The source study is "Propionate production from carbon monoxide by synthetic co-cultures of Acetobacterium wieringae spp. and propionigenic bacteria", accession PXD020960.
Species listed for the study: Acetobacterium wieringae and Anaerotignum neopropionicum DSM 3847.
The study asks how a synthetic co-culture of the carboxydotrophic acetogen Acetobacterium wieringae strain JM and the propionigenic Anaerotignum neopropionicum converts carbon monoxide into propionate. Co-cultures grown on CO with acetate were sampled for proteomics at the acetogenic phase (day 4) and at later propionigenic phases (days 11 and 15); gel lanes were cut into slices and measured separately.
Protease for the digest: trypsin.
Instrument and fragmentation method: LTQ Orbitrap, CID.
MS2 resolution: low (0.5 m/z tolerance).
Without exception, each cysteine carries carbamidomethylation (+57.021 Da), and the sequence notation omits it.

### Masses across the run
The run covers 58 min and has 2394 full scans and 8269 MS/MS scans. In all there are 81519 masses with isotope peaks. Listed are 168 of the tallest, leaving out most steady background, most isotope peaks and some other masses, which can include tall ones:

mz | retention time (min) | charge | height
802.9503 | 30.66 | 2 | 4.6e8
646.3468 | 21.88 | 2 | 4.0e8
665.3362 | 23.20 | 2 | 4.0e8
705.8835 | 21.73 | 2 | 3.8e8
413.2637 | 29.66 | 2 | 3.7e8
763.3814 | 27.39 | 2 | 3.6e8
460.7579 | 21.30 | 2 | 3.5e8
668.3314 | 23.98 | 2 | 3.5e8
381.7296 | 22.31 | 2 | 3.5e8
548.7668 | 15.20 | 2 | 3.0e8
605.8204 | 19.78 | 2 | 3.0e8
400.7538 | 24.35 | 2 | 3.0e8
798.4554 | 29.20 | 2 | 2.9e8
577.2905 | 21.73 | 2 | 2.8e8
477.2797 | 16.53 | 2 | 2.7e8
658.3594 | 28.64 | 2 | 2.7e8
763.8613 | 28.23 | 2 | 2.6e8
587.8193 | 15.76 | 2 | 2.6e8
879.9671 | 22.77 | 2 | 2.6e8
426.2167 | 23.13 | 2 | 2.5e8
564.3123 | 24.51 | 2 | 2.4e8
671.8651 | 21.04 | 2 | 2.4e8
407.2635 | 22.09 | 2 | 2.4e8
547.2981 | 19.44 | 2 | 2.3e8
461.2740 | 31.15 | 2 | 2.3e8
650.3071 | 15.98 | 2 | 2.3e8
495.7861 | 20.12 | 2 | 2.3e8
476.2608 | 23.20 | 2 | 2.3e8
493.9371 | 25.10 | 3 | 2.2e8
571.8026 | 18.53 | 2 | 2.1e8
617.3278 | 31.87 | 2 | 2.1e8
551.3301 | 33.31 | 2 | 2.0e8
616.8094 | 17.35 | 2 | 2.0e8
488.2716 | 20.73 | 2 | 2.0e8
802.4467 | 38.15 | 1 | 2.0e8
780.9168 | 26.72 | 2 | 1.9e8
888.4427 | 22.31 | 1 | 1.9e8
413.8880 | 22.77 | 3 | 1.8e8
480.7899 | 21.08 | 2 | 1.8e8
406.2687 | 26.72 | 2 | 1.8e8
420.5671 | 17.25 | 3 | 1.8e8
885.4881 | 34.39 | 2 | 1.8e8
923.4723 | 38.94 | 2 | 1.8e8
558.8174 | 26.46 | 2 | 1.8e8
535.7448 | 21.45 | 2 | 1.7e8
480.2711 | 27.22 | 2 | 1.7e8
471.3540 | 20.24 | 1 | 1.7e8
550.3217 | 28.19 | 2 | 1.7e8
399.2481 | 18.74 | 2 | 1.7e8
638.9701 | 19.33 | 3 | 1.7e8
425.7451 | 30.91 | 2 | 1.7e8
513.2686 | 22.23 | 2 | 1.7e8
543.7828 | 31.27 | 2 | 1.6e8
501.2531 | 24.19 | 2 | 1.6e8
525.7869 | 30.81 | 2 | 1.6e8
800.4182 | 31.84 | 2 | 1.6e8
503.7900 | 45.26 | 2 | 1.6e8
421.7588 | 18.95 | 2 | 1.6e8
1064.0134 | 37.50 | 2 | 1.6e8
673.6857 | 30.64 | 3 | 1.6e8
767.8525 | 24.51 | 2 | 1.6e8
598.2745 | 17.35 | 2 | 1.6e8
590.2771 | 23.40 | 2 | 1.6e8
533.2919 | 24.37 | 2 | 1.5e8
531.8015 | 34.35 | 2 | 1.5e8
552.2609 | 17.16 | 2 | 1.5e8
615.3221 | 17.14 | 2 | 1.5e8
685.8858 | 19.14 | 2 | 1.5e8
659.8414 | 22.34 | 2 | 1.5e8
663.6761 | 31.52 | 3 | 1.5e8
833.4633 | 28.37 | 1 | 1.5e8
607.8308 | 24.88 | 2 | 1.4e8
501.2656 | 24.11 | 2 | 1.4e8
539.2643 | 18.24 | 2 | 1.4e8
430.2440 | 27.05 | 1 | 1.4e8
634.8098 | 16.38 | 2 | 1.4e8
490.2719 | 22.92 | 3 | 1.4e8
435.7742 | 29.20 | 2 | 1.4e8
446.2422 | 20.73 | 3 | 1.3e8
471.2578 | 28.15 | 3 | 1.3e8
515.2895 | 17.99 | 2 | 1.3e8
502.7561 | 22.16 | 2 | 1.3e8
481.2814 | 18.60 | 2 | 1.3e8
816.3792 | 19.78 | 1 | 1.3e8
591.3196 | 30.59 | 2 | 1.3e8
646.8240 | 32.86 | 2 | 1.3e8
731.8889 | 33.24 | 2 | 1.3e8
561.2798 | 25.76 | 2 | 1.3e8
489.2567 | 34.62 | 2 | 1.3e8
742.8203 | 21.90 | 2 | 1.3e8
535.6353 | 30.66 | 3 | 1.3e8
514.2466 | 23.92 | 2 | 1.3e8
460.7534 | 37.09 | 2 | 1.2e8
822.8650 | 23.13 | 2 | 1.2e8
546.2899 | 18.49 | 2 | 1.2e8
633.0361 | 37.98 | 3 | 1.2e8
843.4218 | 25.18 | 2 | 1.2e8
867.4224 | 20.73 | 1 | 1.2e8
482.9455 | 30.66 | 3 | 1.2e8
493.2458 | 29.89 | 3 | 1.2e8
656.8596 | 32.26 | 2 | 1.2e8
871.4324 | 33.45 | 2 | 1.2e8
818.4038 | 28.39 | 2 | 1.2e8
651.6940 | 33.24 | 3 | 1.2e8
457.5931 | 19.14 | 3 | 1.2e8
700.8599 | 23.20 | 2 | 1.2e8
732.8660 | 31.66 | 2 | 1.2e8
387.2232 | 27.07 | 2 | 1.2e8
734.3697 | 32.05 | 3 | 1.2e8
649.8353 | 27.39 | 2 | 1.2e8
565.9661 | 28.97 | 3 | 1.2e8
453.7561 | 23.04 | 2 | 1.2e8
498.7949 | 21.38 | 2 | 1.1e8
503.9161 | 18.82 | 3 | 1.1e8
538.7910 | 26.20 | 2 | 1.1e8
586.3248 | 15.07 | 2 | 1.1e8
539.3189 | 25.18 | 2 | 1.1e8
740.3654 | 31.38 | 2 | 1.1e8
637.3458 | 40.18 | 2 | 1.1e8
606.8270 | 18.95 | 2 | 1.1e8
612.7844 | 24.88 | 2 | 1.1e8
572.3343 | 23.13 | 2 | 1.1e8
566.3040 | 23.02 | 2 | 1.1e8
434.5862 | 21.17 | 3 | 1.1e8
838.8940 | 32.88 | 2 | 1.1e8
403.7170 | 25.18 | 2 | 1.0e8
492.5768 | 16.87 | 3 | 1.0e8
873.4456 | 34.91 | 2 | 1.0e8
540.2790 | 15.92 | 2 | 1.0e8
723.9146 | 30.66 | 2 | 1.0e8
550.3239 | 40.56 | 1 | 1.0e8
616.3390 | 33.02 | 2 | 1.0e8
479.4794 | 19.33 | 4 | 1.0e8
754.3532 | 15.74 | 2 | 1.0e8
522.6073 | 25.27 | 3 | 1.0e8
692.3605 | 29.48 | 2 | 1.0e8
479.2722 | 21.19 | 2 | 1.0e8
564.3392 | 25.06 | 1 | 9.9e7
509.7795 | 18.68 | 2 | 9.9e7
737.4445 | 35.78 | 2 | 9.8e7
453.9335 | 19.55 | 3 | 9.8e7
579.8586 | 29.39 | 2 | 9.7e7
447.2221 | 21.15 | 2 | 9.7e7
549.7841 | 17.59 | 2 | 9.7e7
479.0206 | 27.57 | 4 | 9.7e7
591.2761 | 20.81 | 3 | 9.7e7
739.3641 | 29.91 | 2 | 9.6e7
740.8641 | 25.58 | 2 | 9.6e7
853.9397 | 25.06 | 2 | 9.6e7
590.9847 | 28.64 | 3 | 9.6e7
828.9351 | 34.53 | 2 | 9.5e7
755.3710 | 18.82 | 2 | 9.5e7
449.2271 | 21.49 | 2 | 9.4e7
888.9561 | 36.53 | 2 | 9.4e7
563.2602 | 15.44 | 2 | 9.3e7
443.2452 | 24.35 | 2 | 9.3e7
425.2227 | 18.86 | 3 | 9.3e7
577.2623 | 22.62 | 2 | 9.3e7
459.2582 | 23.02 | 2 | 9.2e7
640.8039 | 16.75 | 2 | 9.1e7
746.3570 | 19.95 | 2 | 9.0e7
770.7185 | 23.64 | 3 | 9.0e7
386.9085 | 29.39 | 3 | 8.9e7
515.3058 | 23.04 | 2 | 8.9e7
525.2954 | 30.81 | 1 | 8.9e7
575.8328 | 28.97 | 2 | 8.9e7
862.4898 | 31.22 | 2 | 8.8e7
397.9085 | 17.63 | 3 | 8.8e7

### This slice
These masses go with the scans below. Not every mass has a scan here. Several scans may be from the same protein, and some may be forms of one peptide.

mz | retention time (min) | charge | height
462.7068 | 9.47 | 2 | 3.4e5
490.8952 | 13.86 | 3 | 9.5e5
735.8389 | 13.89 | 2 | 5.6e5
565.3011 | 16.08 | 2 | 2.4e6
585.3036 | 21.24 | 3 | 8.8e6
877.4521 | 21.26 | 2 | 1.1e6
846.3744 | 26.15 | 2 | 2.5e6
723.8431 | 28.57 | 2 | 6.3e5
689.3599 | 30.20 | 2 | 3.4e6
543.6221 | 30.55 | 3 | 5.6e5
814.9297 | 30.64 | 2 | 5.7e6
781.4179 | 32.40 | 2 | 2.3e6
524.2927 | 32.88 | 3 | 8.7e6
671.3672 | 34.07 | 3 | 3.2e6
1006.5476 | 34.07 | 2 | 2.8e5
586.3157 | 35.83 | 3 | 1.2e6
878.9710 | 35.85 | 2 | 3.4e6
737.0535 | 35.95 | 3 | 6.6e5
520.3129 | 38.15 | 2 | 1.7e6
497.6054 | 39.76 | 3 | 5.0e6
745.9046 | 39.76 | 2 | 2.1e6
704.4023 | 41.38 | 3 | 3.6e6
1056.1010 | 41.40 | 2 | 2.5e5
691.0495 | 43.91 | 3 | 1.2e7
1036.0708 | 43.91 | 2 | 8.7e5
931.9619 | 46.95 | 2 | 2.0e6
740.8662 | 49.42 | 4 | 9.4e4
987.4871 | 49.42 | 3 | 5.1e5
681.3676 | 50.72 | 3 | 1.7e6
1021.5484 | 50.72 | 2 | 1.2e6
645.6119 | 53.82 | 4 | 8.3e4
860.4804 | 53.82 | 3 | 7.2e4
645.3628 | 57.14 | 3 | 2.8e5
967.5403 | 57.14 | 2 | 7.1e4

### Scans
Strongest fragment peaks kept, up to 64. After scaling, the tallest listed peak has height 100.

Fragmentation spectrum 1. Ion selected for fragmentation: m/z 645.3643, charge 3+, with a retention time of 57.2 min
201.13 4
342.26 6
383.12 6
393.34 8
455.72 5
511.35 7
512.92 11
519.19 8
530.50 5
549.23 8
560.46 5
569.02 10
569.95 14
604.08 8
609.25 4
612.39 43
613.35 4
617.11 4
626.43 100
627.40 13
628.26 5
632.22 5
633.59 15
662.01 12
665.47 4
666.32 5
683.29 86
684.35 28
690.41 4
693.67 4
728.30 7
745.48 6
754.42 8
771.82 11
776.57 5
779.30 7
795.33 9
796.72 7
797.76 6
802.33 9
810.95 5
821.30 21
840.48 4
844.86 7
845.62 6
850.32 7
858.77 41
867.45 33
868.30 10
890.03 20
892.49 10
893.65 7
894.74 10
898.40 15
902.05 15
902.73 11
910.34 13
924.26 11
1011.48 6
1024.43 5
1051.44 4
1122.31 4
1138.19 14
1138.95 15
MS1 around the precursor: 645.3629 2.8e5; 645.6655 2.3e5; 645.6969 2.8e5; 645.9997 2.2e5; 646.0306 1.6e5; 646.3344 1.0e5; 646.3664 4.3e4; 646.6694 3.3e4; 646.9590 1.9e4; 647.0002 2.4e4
Peak assignments: 633.59 y10++ | 910.34 y7 or b8 | 512.92 b9++ or y8++ | 892.49 b8-H2O or y7-H2O | 569.02 y9++ or b10++ | 754.42 y12++
Proposed peptide: NAELLKKLNIHLEENR
Probability correct: 0.90

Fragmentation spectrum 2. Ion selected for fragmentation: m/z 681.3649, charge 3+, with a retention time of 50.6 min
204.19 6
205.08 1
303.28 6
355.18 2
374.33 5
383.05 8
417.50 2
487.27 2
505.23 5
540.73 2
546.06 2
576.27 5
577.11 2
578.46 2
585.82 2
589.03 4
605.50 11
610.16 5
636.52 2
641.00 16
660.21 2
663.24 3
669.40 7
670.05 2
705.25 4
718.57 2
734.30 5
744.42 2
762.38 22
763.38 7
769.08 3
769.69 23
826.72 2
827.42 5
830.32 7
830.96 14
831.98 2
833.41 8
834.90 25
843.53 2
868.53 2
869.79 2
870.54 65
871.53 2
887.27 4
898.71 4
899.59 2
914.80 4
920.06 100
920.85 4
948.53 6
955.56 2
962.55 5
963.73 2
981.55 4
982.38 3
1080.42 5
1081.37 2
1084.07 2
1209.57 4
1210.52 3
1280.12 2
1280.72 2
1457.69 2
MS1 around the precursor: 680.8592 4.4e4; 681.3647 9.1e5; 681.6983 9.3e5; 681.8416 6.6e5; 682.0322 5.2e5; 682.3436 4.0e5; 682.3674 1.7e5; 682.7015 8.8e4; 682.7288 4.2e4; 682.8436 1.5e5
Peak assignments: 920.06 b19++ | 870.54 b18++ | 834.90 b17++ | 769.69 b16++ | 762.38 y8 | 641.00 b13++ | 605.50 b12++ | 383.05 b4 | 833.41 y9 | 763.38 y8 iso1 | 830.32 y17++ | 669.40 b14++ | 948.53 b20++ | 303.28 y3 | 204.19 y2 | 374.33 y4 | 576.27 y6 | 962.55 y10 | 505.23 y5 | 1209.57 b12 | 981.55 b10 | 705.25 y7 | 887.27 y18++ | 982.38 b10 iso1 | 1210.52 b12 iso1 | 963.73 y10 iso1 | 540.73 b11++ | 744.42 y8-H2O | 577.11 y6 iso1 | 1280.72 b13
Proposed peptide: VGIIPTGTELVEAGEAMAVGK
Probability correct: 0.99

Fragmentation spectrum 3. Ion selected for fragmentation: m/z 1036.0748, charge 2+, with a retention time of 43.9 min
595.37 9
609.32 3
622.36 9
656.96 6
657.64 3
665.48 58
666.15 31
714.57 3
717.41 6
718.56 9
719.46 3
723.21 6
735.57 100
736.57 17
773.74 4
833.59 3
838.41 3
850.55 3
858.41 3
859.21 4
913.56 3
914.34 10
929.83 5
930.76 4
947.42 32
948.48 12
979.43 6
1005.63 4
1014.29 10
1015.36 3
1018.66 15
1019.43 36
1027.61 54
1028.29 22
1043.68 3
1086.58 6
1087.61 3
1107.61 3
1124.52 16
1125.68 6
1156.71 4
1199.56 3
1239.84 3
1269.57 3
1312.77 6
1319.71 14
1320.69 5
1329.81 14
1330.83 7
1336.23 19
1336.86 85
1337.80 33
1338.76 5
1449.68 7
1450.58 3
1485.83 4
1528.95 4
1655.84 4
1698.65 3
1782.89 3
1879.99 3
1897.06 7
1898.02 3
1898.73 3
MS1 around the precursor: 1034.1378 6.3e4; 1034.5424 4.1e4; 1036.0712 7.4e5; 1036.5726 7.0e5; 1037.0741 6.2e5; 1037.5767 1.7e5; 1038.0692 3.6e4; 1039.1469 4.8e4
Peak assignments: 735.57 y6 | 1336.86 b12 | 665.48 y11++ | 1337.80 b12 iso1 | 947.42 y8 | 736.57 y6 iso1 | 1124.52 b10 | 1319.71 b12-NH3 | 1329.81 y11 | 948.48 y8 iso1 | 718.56 y6-NH3 | 622.36 y5 | 1449.68 b13 | 1330.83 y11 iso1 | 1897.06 b17 | 723.21 y12++ | 717.41 y6-H2O | 1125.68 b10 iso1 | 1086.58 y9-NH3 | 1312.77 y11-NH3 | 1320.69 b12-NH3 iso1 | 773.74 y13++ | 1528.95 y13-NH3 | 1450.58 b13 iso1 | 838.41 b8-NH3 | 1898.02 b17 iso1 | 719.46 y6-NH3 iso1 | 1087.61 y9-NH3 iso1 | 850.55 y7 | 609.32 b6-H2O | 1107.61 b10-NH3 | 1879.99 b17-NH3 | 1782.89 b16
Proposed peptide: NIQGITDLIRPDISFVNR
Probability correct: 0.99

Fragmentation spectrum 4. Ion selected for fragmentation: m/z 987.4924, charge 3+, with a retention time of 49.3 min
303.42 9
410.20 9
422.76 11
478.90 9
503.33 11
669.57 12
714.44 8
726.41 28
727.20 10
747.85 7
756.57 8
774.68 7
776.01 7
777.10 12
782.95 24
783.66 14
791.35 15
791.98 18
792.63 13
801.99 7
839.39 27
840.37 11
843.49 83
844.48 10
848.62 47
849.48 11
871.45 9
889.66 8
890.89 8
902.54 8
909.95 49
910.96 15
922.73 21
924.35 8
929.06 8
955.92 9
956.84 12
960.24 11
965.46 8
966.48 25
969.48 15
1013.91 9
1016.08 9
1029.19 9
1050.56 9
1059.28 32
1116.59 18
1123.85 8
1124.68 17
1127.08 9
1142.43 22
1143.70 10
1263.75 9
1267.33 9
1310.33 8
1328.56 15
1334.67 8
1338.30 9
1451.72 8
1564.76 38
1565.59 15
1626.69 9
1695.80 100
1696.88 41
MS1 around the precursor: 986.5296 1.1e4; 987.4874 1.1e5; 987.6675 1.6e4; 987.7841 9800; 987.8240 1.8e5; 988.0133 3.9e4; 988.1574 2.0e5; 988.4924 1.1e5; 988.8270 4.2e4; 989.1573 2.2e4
Peak assignments: 843.49 y8 | 909.95 y17++ | 1059.28 b21++ | 966.48 y18++ | 1142.43 b12 | 1116.59 y10 | 1328.56 b14 | 503.33 y4 | 844.48 y8 iso1 | 1016.08 y19++ | 1050.56 b21-H2O++ | 1626.69 b17 | 1263.75 y11 | 478.90 y9++ | 714.44 b8 | 1334.67 y12 | 1123.85 y21++
Proposed peptide: GITNAADASEVIGEGLQAFCIPGSVAEQR
Probability correct: 0.90

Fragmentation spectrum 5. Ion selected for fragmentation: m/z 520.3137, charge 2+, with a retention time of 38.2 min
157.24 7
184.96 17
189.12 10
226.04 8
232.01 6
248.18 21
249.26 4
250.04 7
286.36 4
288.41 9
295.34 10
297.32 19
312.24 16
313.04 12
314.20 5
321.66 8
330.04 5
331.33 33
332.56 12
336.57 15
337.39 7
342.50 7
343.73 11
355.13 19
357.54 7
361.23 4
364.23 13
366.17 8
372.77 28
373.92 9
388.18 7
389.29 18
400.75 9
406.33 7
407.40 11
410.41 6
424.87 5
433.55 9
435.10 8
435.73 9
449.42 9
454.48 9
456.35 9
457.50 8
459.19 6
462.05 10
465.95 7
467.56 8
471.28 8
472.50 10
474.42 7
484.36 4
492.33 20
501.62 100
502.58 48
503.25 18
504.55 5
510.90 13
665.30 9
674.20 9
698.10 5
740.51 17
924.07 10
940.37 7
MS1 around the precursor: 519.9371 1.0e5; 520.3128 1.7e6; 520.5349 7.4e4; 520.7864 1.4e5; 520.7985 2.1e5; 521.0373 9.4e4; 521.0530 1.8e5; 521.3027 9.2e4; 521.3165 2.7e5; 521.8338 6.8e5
Peak assignments: -
Proposed peptide: no peptide assigned

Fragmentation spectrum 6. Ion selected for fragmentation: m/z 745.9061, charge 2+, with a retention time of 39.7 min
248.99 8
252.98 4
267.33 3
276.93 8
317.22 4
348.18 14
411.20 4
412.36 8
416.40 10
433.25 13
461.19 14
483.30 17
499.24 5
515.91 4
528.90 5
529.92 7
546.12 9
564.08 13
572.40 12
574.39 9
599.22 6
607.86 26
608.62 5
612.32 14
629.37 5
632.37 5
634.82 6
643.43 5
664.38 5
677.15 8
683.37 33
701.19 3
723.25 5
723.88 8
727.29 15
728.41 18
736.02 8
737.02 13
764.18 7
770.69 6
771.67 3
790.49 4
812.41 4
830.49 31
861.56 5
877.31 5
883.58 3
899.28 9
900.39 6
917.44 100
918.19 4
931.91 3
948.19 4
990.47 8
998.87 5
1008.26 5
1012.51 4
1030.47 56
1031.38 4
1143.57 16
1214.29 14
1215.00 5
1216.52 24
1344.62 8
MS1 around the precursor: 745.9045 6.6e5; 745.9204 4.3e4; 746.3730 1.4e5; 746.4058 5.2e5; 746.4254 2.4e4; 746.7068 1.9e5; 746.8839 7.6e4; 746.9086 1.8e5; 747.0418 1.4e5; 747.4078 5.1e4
Peak assignments: 917.44 y8 | 1030.47 y9 | 683.37 y6 | 830.49 y7 | 607.86 y11++ | 1216.52 b11 | 483.30 y4 | 1143.57 y10 | 348.18 b3 | 461.19 b4 | 612.32 y5 | 433.25 a4 | 737.02 p-H2O++ | 572.40 y10++ | 574.39 b5 | 1344.62 b12 | 412.36 y3 | 990.47 b9-H2O | 861.56 b8-H2O | 643.43 b6-H2O | 1031.38 y9 iso1 | 812.41 y7-H2O | 790.49 b7-H2O | 1012.51 y9-H2O | 515.91 y9++
Proposed peptide: YLALLSFAEAHQK
Probability correct: 0.99

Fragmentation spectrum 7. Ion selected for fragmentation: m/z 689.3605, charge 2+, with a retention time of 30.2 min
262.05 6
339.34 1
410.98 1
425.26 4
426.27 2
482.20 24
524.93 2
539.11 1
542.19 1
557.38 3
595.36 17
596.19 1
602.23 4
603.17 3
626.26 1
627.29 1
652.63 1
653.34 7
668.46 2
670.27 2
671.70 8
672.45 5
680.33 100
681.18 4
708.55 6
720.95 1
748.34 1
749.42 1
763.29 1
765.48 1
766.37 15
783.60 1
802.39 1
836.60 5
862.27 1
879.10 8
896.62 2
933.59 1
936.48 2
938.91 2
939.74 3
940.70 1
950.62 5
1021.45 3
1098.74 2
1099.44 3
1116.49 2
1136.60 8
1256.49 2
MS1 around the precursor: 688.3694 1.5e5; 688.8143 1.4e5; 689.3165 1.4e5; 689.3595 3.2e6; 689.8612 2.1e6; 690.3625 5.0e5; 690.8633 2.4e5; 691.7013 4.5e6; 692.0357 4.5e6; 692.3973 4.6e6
Peak assignments: 680.33 p-H2O++ | 482.20 y4 | 595.36 y5 | 766.37 b7-NH3 | 1136.60 y10 | 653.34 b6-NH3 | 262.05 y2 | 708.55 y6 | 950.62 y8 | 836.60 y7 | 425.26 y3 | 1099.44 b10-NH3 | 1021.45 y9 | 1116.49 b10 | 596.19 y5 iso1
Proposed peptide: QLDANQILGYSR
Probability correct: 0.99

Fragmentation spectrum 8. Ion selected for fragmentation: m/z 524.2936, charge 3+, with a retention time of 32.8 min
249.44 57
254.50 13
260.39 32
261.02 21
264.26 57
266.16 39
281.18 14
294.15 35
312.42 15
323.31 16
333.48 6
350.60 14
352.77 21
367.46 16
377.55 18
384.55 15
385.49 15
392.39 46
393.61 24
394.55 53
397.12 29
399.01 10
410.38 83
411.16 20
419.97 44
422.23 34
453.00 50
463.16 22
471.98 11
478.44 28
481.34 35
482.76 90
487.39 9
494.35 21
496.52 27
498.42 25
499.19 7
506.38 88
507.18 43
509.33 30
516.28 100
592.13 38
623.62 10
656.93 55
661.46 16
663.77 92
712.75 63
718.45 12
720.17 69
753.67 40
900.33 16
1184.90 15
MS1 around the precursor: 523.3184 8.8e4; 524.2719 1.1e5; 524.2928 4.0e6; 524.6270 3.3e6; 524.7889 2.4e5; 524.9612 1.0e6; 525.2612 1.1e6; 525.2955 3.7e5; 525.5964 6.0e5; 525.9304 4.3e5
Peak assignments: -
Proposed peptide: none found

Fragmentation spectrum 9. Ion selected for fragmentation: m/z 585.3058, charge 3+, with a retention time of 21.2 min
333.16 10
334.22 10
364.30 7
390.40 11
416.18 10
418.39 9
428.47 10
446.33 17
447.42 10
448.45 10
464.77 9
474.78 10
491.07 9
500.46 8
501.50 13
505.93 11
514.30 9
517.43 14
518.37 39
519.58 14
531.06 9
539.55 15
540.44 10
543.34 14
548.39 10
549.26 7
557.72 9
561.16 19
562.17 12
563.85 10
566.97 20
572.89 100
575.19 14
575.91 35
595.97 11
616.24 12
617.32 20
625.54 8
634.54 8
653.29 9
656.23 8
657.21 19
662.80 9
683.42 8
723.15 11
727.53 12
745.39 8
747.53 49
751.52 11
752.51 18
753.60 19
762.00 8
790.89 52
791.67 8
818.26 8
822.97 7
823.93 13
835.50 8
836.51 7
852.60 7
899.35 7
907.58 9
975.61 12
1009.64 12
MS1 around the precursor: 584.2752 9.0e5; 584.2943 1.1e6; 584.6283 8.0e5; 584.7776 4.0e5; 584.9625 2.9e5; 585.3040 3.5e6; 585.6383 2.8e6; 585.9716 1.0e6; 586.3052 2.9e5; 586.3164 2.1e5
Peak assignments: 518.37 b4 | 617.32 b5 | 1009.64 y8 | 727.53 b6-H2O | 975.61 b8 | 634.54 b10++ | 745.39 b6 | 500.46 b4-H2O | 625.54 b10-H2O++
Proposed peptide: RYPTVQDDYEVIKK
Probability correct: 0.90

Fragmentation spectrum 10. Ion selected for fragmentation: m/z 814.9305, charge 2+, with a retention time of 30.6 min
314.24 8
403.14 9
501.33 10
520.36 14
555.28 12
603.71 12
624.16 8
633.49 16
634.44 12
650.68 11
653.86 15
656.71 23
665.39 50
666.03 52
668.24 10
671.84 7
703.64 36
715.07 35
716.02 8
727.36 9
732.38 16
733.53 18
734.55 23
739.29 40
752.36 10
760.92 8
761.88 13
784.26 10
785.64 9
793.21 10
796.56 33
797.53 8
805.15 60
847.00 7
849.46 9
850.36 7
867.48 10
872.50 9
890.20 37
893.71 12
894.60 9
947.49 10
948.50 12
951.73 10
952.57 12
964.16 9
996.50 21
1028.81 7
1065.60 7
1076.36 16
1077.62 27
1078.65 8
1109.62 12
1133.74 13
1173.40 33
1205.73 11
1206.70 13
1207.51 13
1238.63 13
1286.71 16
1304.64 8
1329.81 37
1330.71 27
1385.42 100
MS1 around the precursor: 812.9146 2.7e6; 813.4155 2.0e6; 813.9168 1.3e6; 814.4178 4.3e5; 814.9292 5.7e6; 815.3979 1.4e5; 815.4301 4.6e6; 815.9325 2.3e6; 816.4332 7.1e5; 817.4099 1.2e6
Peak assignments: 1385.42 b13 | 739.29 y7 | 890.20 b8 | 1173.40 b11 | 996.50 y9 | 1286.71 b12 | 633.49 b6 | 520.36 b5 | 1238.63 y11 | 1109.62 y10 | 555.28 y10++ | 867.48 y8 | 849.46 y8-H2O | 872.50 b8-H2O
Proposed peptide: LGGYELEQPGEIVKP
Probability correct: 0.99

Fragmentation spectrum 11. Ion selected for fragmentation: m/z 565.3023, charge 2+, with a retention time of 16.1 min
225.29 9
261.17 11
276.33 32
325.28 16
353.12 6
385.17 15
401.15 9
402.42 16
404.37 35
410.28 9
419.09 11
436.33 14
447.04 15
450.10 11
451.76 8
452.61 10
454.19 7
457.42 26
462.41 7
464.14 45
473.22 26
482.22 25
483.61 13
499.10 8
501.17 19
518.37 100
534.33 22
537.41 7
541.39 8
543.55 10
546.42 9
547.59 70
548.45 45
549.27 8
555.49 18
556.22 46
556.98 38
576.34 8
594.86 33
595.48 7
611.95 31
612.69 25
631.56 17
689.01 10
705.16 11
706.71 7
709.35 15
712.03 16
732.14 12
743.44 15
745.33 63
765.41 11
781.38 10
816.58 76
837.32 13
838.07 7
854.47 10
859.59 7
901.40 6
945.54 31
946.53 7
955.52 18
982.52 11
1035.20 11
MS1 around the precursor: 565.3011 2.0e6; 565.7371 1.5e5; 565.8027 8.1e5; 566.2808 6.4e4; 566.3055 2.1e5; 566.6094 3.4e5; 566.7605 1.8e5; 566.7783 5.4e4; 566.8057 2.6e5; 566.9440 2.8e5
Peak assignments: 518.37 y4 | 816.58 y7 | 745.33 y6 | 556.22 p-H2O++ | 404.37 y3 | 276.33 y2 | 945.54 y8 | 955.52 b9 | 631.56 y5 | 385.17 b4 | 854.47 b8 | 946.53 y8 iso1 | 595.48 b6-NH3
Proposed peptide: ALEANLNQTR
Probability correct: 0.99

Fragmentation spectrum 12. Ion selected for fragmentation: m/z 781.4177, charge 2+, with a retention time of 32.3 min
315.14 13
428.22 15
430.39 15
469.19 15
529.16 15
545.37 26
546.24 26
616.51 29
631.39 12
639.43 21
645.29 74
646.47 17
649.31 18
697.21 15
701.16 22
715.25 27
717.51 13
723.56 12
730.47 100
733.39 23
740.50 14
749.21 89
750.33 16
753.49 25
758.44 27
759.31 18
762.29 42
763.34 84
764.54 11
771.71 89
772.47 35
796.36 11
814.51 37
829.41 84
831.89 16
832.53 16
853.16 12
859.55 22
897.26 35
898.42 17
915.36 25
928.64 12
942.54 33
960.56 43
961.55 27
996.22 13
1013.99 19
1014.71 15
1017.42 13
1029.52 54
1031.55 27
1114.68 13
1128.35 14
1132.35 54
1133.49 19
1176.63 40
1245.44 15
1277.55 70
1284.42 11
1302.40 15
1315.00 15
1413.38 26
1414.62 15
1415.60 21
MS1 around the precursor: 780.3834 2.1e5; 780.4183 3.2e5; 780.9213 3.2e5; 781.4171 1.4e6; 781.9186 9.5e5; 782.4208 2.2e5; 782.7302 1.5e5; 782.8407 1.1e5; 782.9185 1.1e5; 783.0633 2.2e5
Peak assignments: 730.47 y7 | 829.41 y8 | 1277.55 y12 | 1132.35 b12 | 1029.52 y10 | 1176.63 y11 | 942.54 y9 | 616.51 y6 | 715.25 b8-H2O | 545.37 y5 | 733.39 b8 | 639.43 y12++ | 1415.60 b15 | 1133.49 b12 iso1 | 832.53 b9 | 430.39 y4 | 1017.42 b11 | 717.51 y14++
Proposed peptide: GAGVTM(ox)SLVNADGILK
Probability correct: 0.99

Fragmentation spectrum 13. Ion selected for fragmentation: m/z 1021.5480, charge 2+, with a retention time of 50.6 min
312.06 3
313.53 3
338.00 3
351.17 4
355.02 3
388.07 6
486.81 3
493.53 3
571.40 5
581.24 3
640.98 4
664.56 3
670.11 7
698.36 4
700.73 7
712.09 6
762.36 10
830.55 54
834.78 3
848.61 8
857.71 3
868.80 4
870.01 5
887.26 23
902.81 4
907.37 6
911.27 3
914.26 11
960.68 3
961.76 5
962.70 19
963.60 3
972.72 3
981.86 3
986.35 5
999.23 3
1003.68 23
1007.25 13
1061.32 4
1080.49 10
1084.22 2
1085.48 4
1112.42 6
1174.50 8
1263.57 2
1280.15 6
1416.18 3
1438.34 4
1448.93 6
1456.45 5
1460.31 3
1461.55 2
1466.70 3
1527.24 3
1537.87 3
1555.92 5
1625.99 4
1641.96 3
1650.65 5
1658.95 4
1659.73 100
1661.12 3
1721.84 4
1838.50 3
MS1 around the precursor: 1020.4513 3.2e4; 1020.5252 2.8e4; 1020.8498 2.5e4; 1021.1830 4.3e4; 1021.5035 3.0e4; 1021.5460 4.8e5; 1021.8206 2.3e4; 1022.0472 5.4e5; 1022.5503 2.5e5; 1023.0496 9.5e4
Same neutral mass as scan 2, at another charge and at about the same time. Recurring here: that scan's y8, y17++ and y18++.
Peak assignments: 1659.73 y17 | 830.55 y17++ | 887.26 y18++ | 962.70 y10 or y20-H2O++ | 1080.49 b11 | 762.36 y8 | 1174.50 y12 | 1650.65 b17-H2O | 1061.32 y11 | 1721.84 b18-H2O | 1537.87 b16 | 1466.70 b15 | 581.24 b6
Proposed peptide: VGIIPTGTELVEAGEAMAVGK
Probability correct: 0.99

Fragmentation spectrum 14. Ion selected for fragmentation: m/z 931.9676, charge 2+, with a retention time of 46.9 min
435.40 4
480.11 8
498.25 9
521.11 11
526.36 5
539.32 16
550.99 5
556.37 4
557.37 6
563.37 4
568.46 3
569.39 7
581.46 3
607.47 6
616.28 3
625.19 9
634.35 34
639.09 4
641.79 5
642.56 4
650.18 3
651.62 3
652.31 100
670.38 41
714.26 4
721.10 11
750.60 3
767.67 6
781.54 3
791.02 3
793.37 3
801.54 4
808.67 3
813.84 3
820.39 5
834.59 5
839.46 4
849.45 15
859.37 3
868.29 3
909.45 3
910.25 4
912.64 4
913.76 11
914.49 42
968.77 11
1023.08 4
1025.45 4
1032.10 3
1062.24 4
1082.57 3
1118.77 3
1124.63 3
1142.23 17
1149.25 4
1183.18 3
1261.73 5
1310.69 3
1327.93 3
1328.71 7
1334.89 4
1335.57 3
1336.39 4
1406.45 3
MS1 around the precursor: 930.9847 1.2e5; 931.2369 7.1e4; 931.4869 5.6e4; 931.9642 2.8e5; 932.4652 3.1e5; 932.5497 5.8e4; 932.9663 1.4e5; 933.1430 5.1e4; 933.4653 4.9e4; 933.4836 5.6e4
Compared with scan 4, this peptide measures about 1097.53 Da lighter. The peaks in common include that scan's b8, b12 and b14.
Peak assignments: 1142.23 b12 | 721.10 y7 | 625.19 b7-H2O | 1328.71 b14 | 714.26 b8 | 1310.69 b14-H2O | 1335.57 y13 | 1124.63 b12-H2O
Proposed peptide: GITNAADASEVIGEGLQAF
Probability correct: 0.75

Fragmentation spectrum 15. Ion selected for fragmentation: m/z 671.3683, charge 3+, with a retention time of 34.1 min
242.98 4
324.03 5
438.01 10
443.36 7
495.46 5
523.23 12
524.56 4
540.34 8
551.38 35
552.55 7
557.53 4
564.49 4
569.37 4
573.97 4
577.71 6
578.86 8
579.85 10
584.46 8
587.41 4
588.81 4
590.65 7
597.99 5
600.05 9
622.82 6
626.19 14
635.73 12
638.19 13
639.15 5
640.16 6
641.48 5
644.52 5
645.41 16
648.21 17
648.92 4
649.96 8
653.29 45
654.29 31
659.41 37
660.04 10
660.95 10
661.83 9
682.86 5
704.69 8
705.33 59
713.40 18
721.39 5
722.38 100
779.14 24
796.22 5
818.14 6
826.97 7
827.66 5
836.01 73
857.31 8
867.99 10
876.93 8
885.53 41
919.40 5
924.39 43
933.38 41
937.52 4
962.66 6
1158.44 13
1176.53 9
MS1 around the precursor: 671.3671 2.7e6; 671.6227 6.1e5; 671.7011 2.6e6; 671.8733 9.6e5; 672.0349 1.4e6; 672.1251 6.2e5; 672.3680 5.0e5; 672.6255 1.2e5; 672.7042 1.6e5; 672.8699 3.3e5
Peak assignments: 722.38 y15++ | 836.01 y17++ | 705.33 y7 | 924.39 b19-H2O++ | 885.53 y18++ | 551.38 b5-H2O | 779.14 y16++ | 713.40 y15-H2O++ | 648.21 y6 | 645.41 b13-H2O++ | 635.73 y13++ | 867.99 b18-H2O++ | 600.05 y12++ | 1176.53 b12-H2O | 552.55 b5-H2O iso1 | 962.66 y10 | 597.99 b12++ | 682.86 b14++ | 588.81 b12-H2O++ | 569.37 b5
Proposed peptide: ELVNLSSAHVGSLGGIM(ox)AIK
Probability correct: 0.99

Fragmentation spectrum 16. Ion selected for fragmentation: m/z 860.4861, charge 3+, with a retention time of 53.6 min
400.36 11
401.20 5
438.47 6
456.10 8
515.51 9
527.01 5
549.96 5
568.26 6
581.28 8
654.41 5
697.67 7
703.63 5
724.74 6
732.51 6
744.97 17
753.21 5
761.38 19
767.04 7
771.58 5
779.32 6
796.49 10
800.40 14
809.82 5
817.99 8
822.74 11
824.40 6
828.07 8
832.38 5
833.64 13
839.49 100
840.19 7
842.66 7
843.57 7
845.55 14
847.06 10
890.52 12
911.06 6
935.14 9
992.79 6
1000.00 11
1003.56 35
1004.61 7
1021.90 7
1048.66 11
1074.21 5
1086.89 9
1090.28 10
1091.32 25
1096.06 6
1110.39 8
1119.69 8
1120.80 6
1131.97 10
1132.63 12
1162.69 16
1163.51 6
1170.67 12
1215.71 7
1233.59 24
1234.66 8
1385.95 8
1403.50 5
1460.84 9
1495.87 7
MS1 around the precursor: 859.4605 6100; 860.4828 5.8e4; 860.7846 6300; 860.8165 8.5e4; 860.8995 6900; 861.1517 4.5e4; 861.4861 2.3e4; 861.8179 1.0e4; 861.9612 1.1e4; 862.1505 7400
Peak assignments: 1003.56 y8 | 1233.59 y10 | 761.38 y6 | 1162.69 y22++ | 845.55 b17++ | 890.52 y7 | 1132.63 y9 | 400.36 y3 | 1000.00 y19++ | 822.74 b8 or y15++ | 1048.66 b10 | 1460.84 y13 | 515.51 y4 | 581.28 b5 | 1234.66 y10 iso1 | 1119.69 b11 | 1004.61 y8 iso1 | 1120.80 b11 iso1 | 724.74 b15++
Proposed peptide: VRPIDLGALLAGGITEIEVM(ox)DKPR
Probability correct: 0.90

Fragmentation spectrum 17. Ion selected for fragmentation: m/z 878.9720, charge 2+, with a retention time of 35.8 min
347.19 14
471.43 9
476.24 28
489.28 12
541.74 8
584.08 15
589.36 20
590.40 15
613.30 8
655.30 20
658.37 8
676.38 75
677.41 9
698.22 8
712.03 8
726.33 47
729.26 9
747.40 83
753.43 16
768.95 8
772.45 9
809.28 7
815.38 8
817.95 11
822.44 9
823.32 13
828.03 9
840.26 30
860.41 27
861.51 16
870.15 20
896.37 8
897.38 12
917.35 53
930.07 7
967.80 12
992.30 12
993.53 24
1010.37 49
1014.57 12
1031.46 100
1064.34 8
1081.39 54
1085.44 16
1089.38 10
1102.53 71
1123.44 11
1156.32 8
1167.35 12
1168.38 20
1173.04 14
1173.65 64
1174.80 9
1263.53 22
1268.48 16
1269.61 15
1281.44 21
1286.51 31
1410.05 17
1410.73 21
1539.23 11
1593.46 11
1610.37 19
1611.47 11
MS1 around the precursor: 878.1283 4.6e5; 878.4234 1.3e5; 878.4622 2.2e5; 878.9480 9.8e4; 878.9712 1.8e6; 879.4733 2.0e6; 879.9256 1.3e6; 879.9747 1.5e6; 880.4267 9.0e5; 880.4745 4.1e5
Peak assignments: 1031.46 y10 | 747.40 y7 | 676.38 y6 | 1102.53 y11 | 1173.65 y12 | 1081.39 b11 | 917.35 y9 | 1010.37 b10 | 726.33 b7 | 1286.51 y13 | 840.26 b8 | 476.24 y4 | 860.41 y8 | 993.53 b10-NH3 | 1263.53 b13-H2O | 1410.73 b14 | 1281.44 b13 | 870.15 p-H2O++ | 655.30 b6 | 1168.38 b12 | 589.36 y5 | 1085.44 y11-NH3 | 861.51 y8 iso1 | 584.08 b5 | 347.19 y3 | 823.32 b8-NH3 | 897.38 b9 | 677.41 y6 iso1 | 729.26 y7-H2O | 1174.80 y12 iso1 | 822.44 b8-H2O or y16++ | 1064.34 b11-NH3 | 698.22 a7 | 1156.32 y12-NH3 | 658.37 y6-H2O
Proposed peptide: IEEVLAANGIASLEEAK
Probability correct: 0.99

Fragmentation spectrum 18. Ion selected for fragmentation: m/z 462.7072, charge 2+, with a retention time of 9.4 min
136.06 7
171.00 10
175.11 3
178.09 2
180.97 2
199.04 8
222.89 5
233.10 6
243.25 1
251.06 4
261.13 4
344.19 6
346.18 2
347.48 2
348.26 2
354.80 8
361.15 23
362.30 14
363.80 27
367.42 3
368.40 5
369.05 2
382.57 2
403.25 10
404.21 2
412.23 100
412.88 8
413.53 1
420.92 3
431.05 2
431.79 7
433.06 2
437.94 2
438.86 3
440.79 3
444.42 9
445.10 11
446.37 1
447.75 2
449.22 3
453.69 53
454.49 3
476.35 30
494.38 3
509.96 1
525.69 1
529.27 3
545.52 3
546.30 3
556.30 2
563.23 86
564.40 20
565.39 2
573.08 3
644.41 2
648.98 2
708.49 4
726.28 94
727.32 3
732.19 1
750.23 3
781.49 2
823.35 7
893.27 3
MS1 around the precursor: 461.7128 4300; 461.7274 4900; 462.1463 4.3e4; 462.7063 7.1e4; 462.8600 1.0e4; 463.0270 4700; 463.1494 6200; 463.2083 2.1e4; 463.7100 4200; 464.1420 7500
Peak assignments: 412.23 y7++ | 726.28 y6 | 563.23 y5 | 453.69 p-H2O++ | 476.35 y4 | 363.80 y6++ | 361.15 y3 | 564.40 y5 iso1 | 403.25 y7-H2O++ | 171.00 a2 | 199.04 b2 | 823.35 y7 | 136.06 imm Y | 175.11 y1 | 750.23 b7 | 727.32 y6 iso1 | 449.22 b4
Proposed peptide: TPYSDGER
Probability correct: 0.99

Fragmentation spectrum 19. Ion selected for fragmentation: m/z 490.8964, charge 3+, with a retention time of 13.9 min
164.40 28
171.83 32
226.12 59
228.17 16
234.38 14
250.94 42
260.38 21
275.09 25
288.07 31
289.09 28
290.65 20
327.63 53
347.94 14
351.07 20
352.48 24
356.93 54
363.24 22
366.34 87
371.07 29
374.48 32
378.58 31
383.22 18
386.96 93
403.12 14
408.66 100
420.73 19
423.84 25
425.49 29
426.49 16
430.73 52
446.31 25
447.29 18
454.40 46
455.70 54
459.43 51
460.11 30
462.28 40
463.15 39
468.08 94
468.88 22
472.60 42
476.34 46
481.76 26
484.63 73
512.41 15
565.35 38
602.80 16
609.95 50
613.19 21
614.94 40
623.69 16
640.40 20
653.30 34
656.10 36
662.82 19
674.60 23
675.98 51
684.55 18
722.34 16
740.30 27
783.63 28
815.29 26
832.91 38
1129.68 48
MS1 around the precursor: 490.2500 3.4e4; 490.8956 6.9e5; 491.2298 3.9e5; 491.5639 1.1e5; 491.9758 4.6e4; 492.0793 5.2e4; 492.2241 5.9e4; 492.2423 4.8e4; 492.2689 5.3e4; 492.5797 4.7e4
Peak assignments: 366.34 y7++ | 462.28 y4 | 653.30 b6 | 371.07 b7++ | 740.30 b7 | 363.24 y3 | 662.82 b13++ | 722.34 b7-H2O | 623.69 y12++
Proposed peptide: SHEEGISPGDVSEK
Probability correct: 0.98

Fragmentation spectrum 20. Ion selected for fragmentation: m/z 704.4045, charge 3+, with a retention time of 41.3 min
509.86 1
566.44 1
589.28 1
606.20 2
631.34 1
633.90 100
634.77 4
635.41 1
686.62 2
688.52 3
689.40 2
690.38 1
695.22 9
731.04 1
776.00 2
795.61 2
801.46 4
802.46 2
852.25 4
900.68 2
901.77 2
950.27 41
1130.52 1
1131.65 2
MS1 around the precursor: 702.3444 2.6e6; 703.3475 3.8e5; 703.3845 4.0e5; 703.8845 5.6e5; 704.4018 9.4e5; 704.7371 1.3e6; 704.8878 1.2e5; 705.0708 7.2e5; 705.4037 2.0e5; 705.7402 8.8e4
Peak assignments: 633.90 y17+++ | 950.27 y17++ | 695.22 y12++ | 801.46 y7-NH3 | 852.25 y15++ | 802.46 y7-NH3 iso1 | 901.77 y16++ | 686.62 y12-H2O++
Proposed peptide: VLPVIEAQGWVTKEPVFAK
Probability correct: 0.99

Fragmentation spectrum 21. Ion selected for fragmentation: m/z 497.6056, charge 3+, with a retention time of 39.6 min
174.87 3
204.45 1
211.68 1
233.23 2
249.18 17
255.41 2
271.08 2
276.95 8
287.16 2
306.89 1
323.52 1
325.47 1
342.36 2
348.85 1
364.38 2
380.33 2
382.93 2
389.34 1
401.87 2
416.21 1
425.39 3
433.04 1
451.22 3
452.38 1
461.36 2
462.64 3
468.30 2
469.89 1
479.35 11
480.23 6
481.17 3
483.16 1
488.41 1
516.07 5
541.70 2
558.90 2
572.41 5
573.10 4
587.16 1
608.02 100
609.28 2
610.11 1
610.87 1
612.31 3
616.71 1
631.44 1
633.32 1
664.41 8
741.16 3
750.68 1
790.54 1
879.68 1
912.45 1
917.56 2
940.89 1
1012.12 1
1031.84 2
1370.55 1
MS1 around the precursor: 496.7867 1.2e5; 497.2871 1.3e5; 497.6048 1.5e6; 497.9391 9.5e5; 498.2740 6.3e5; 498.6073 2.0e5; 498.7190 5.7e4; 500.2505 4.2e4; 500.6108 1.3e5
The same neutral mass as scan 6, at another charge and at about the same time. The peaks in common include that scan's y5, y9++, y10++ and y11++.
Peak assignments: 608.02 y11++ | 249.18 a2 | 276.95 b2 | 516.07 y9++ | 572.41 y10++ | 174.87 b3++ | 612.31 y5 | 342.36 y6++
Proposed peptide: YLALLSFAEAHQK
Probability correct: 0.99

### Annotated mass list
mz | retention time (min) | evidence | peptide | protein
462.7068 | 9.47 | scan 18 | TPYSDGER | GGGtGRT protein (A0A1F2PNP9)
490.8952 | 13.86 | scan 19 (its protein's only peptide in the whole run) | SHEEGISPGDVSEK | cysS (rests on one peptide)
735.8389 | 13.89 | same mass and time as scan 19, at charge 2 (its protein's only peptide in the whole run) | SHEEGISPGDVSEK | cysS (rests on one peptide)
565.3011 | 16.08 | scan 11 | ALEANLNQTR | Pyruvate, phosphate dikinase (A0A5D0WH96)
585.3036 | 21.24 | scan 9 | RYPTVQDDYEVIKK | Molybdopterin molybdenumtransferase (A0A5D0WV39)
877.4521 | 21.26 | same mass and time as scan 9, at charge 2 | RYPTVQDDYEVIKK | Molybdopterin molybdenumtransferase (A0A5D0WV39)
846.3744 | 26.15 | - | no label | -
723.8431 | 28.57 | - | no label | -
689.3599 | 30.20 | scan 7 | QLDANQILGYSR | Molybdopterin molybdenumtransferase (A0A5D0WV39)
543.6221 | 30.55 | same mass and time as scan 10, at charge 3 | LGGYELEQPGEIVKP | Molybdopterin molybdenumtransferase (A0A5D0WV39)
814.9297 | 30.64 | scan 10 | LGGYELEQPGEIVKP | Molybdopterin molybdenumtransferase (A0A5D0WV39)
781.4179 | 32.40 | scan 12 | GAGVTM(ox)SLVNADGILK | Molybdopterin molybdenumtransferase (A0A5D0WV39)
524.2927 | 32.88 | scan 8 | no label | -
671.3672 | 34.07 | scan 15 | ELVNLSSAHVGSLGGIM(ox)AIK | Molybdopterin molybdenumtransferase (A0A5D0WV39)
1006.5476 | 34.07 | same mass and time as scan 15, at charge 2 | ELVNLSSAHVGSLGGIM(ox)AIK | Molybdopterin molybdenumtransferase (A0A5D0WV39)
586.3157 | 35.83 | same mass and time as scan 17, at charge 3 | IEEVLAANGIASLEEAK | GGGtGRT protein (A0A1F2PNP9)
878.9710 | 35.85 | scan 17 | IEEVLAANGIASLEEAK | GGGtGRT protein (A0A1F2PNP9)
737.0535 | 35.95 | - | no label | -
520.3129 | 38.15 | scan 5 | no label | -
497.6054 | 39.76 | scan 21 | YLALLSFAEAHQK | Molybdopterin molybdenumtransferase (A0A5D0WV39)
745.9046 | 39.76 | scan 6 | YLALLSFAEAHQK | Molybdopterin molybdenumtransferase (A0A5D0WV39)
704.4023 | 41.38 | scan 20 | VLPVIEAQGWVTKEPVFAK | Molybdopterin molybdenumtransferase (A0A5D0WV39)
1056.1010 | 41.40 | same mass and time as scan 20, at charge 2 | VLPVIEAQGWVTKEPVFAK | Molybdopterin molybdenumtransferase (A0A5D0WV39)
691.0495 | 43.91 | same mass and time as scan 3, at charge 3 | NIQGITDLIRPDISFVNR | Molybdopterin molybdenumtransferase (A0A5D0WV39)
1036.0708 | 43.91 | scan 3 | NIQGITDLIRPDISFVNR | Molybdopterin molybdenumtransferase (A0A5D0WV39)
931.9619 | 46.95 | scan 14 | GITNAADASEVIGEGLQAF (uncertain) | GGGtGRT protein (A0A1F2PNP9), if the peptide is right
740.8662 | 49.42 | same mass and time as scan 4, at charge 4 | GITNAADASEVIGEGLQAFCIPGSVAEQR | GGGtGRT protein (A0A1F2PNP9)
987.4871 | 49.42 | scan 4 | GITNAADASEVIGEGLQAFCIPGSVAEQR | GGGtGRT protein (A0A1F2PNP9)
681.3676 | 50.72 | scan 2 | VGIIPTGTELVEAGEAMAVGK | Molybdopterin molybdenumtransferase (A0A5D0WV39)
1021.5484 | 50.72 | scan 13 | VGIIPTGTELVEAGEAMAVGK | Molybdopterin molybdenumtransferase (A0A5D0WV39)
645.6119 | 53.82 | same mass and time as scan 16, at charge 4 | VRPIDLGALLAGGITEIEVM(ox)DKPR | Molybdopterin molybdenumtransferase (A0A5D0WV39)
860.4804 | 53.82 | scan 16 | VRPIDLGALLAGGITEIEVM(ox)DKPR | Molybdopterin molybdenumtransferase (A0A5D0WV39)
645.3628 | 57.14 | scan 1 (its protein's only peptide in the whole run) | NAELLKKLNIHLEENR | ATPase (A0ABY6HHA0) (rests on one peptide)
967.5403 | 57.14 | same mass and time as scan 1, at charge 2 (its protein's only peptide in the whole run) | NAELLKKLNIHLEENR | ATPase (A0ABY6HHA0) (rests on one peptide)

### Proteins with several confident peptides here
- Scans 2, 3, 6, 7, 9, 10, 12, 13, 15, 16, 20 and 21: 10 peptides of Molybdopterin molybdenumtransferase (FXB42_00240, A0A5D0WV39). These scans cover residues 28-40, 43-61, 161-205, 227-240, 372-387, 438-457, 511-528, 546-557 and 632-646 of its 646 residues.
- Scans 4, 17 and 18: 3 peptides of GGGtGRT protein (ACWI_02130, A0A1F2PNP9). These scans cover residues 14-30, 70-98 and 190-197 of its 332 residues. Scan 14 may belong here too.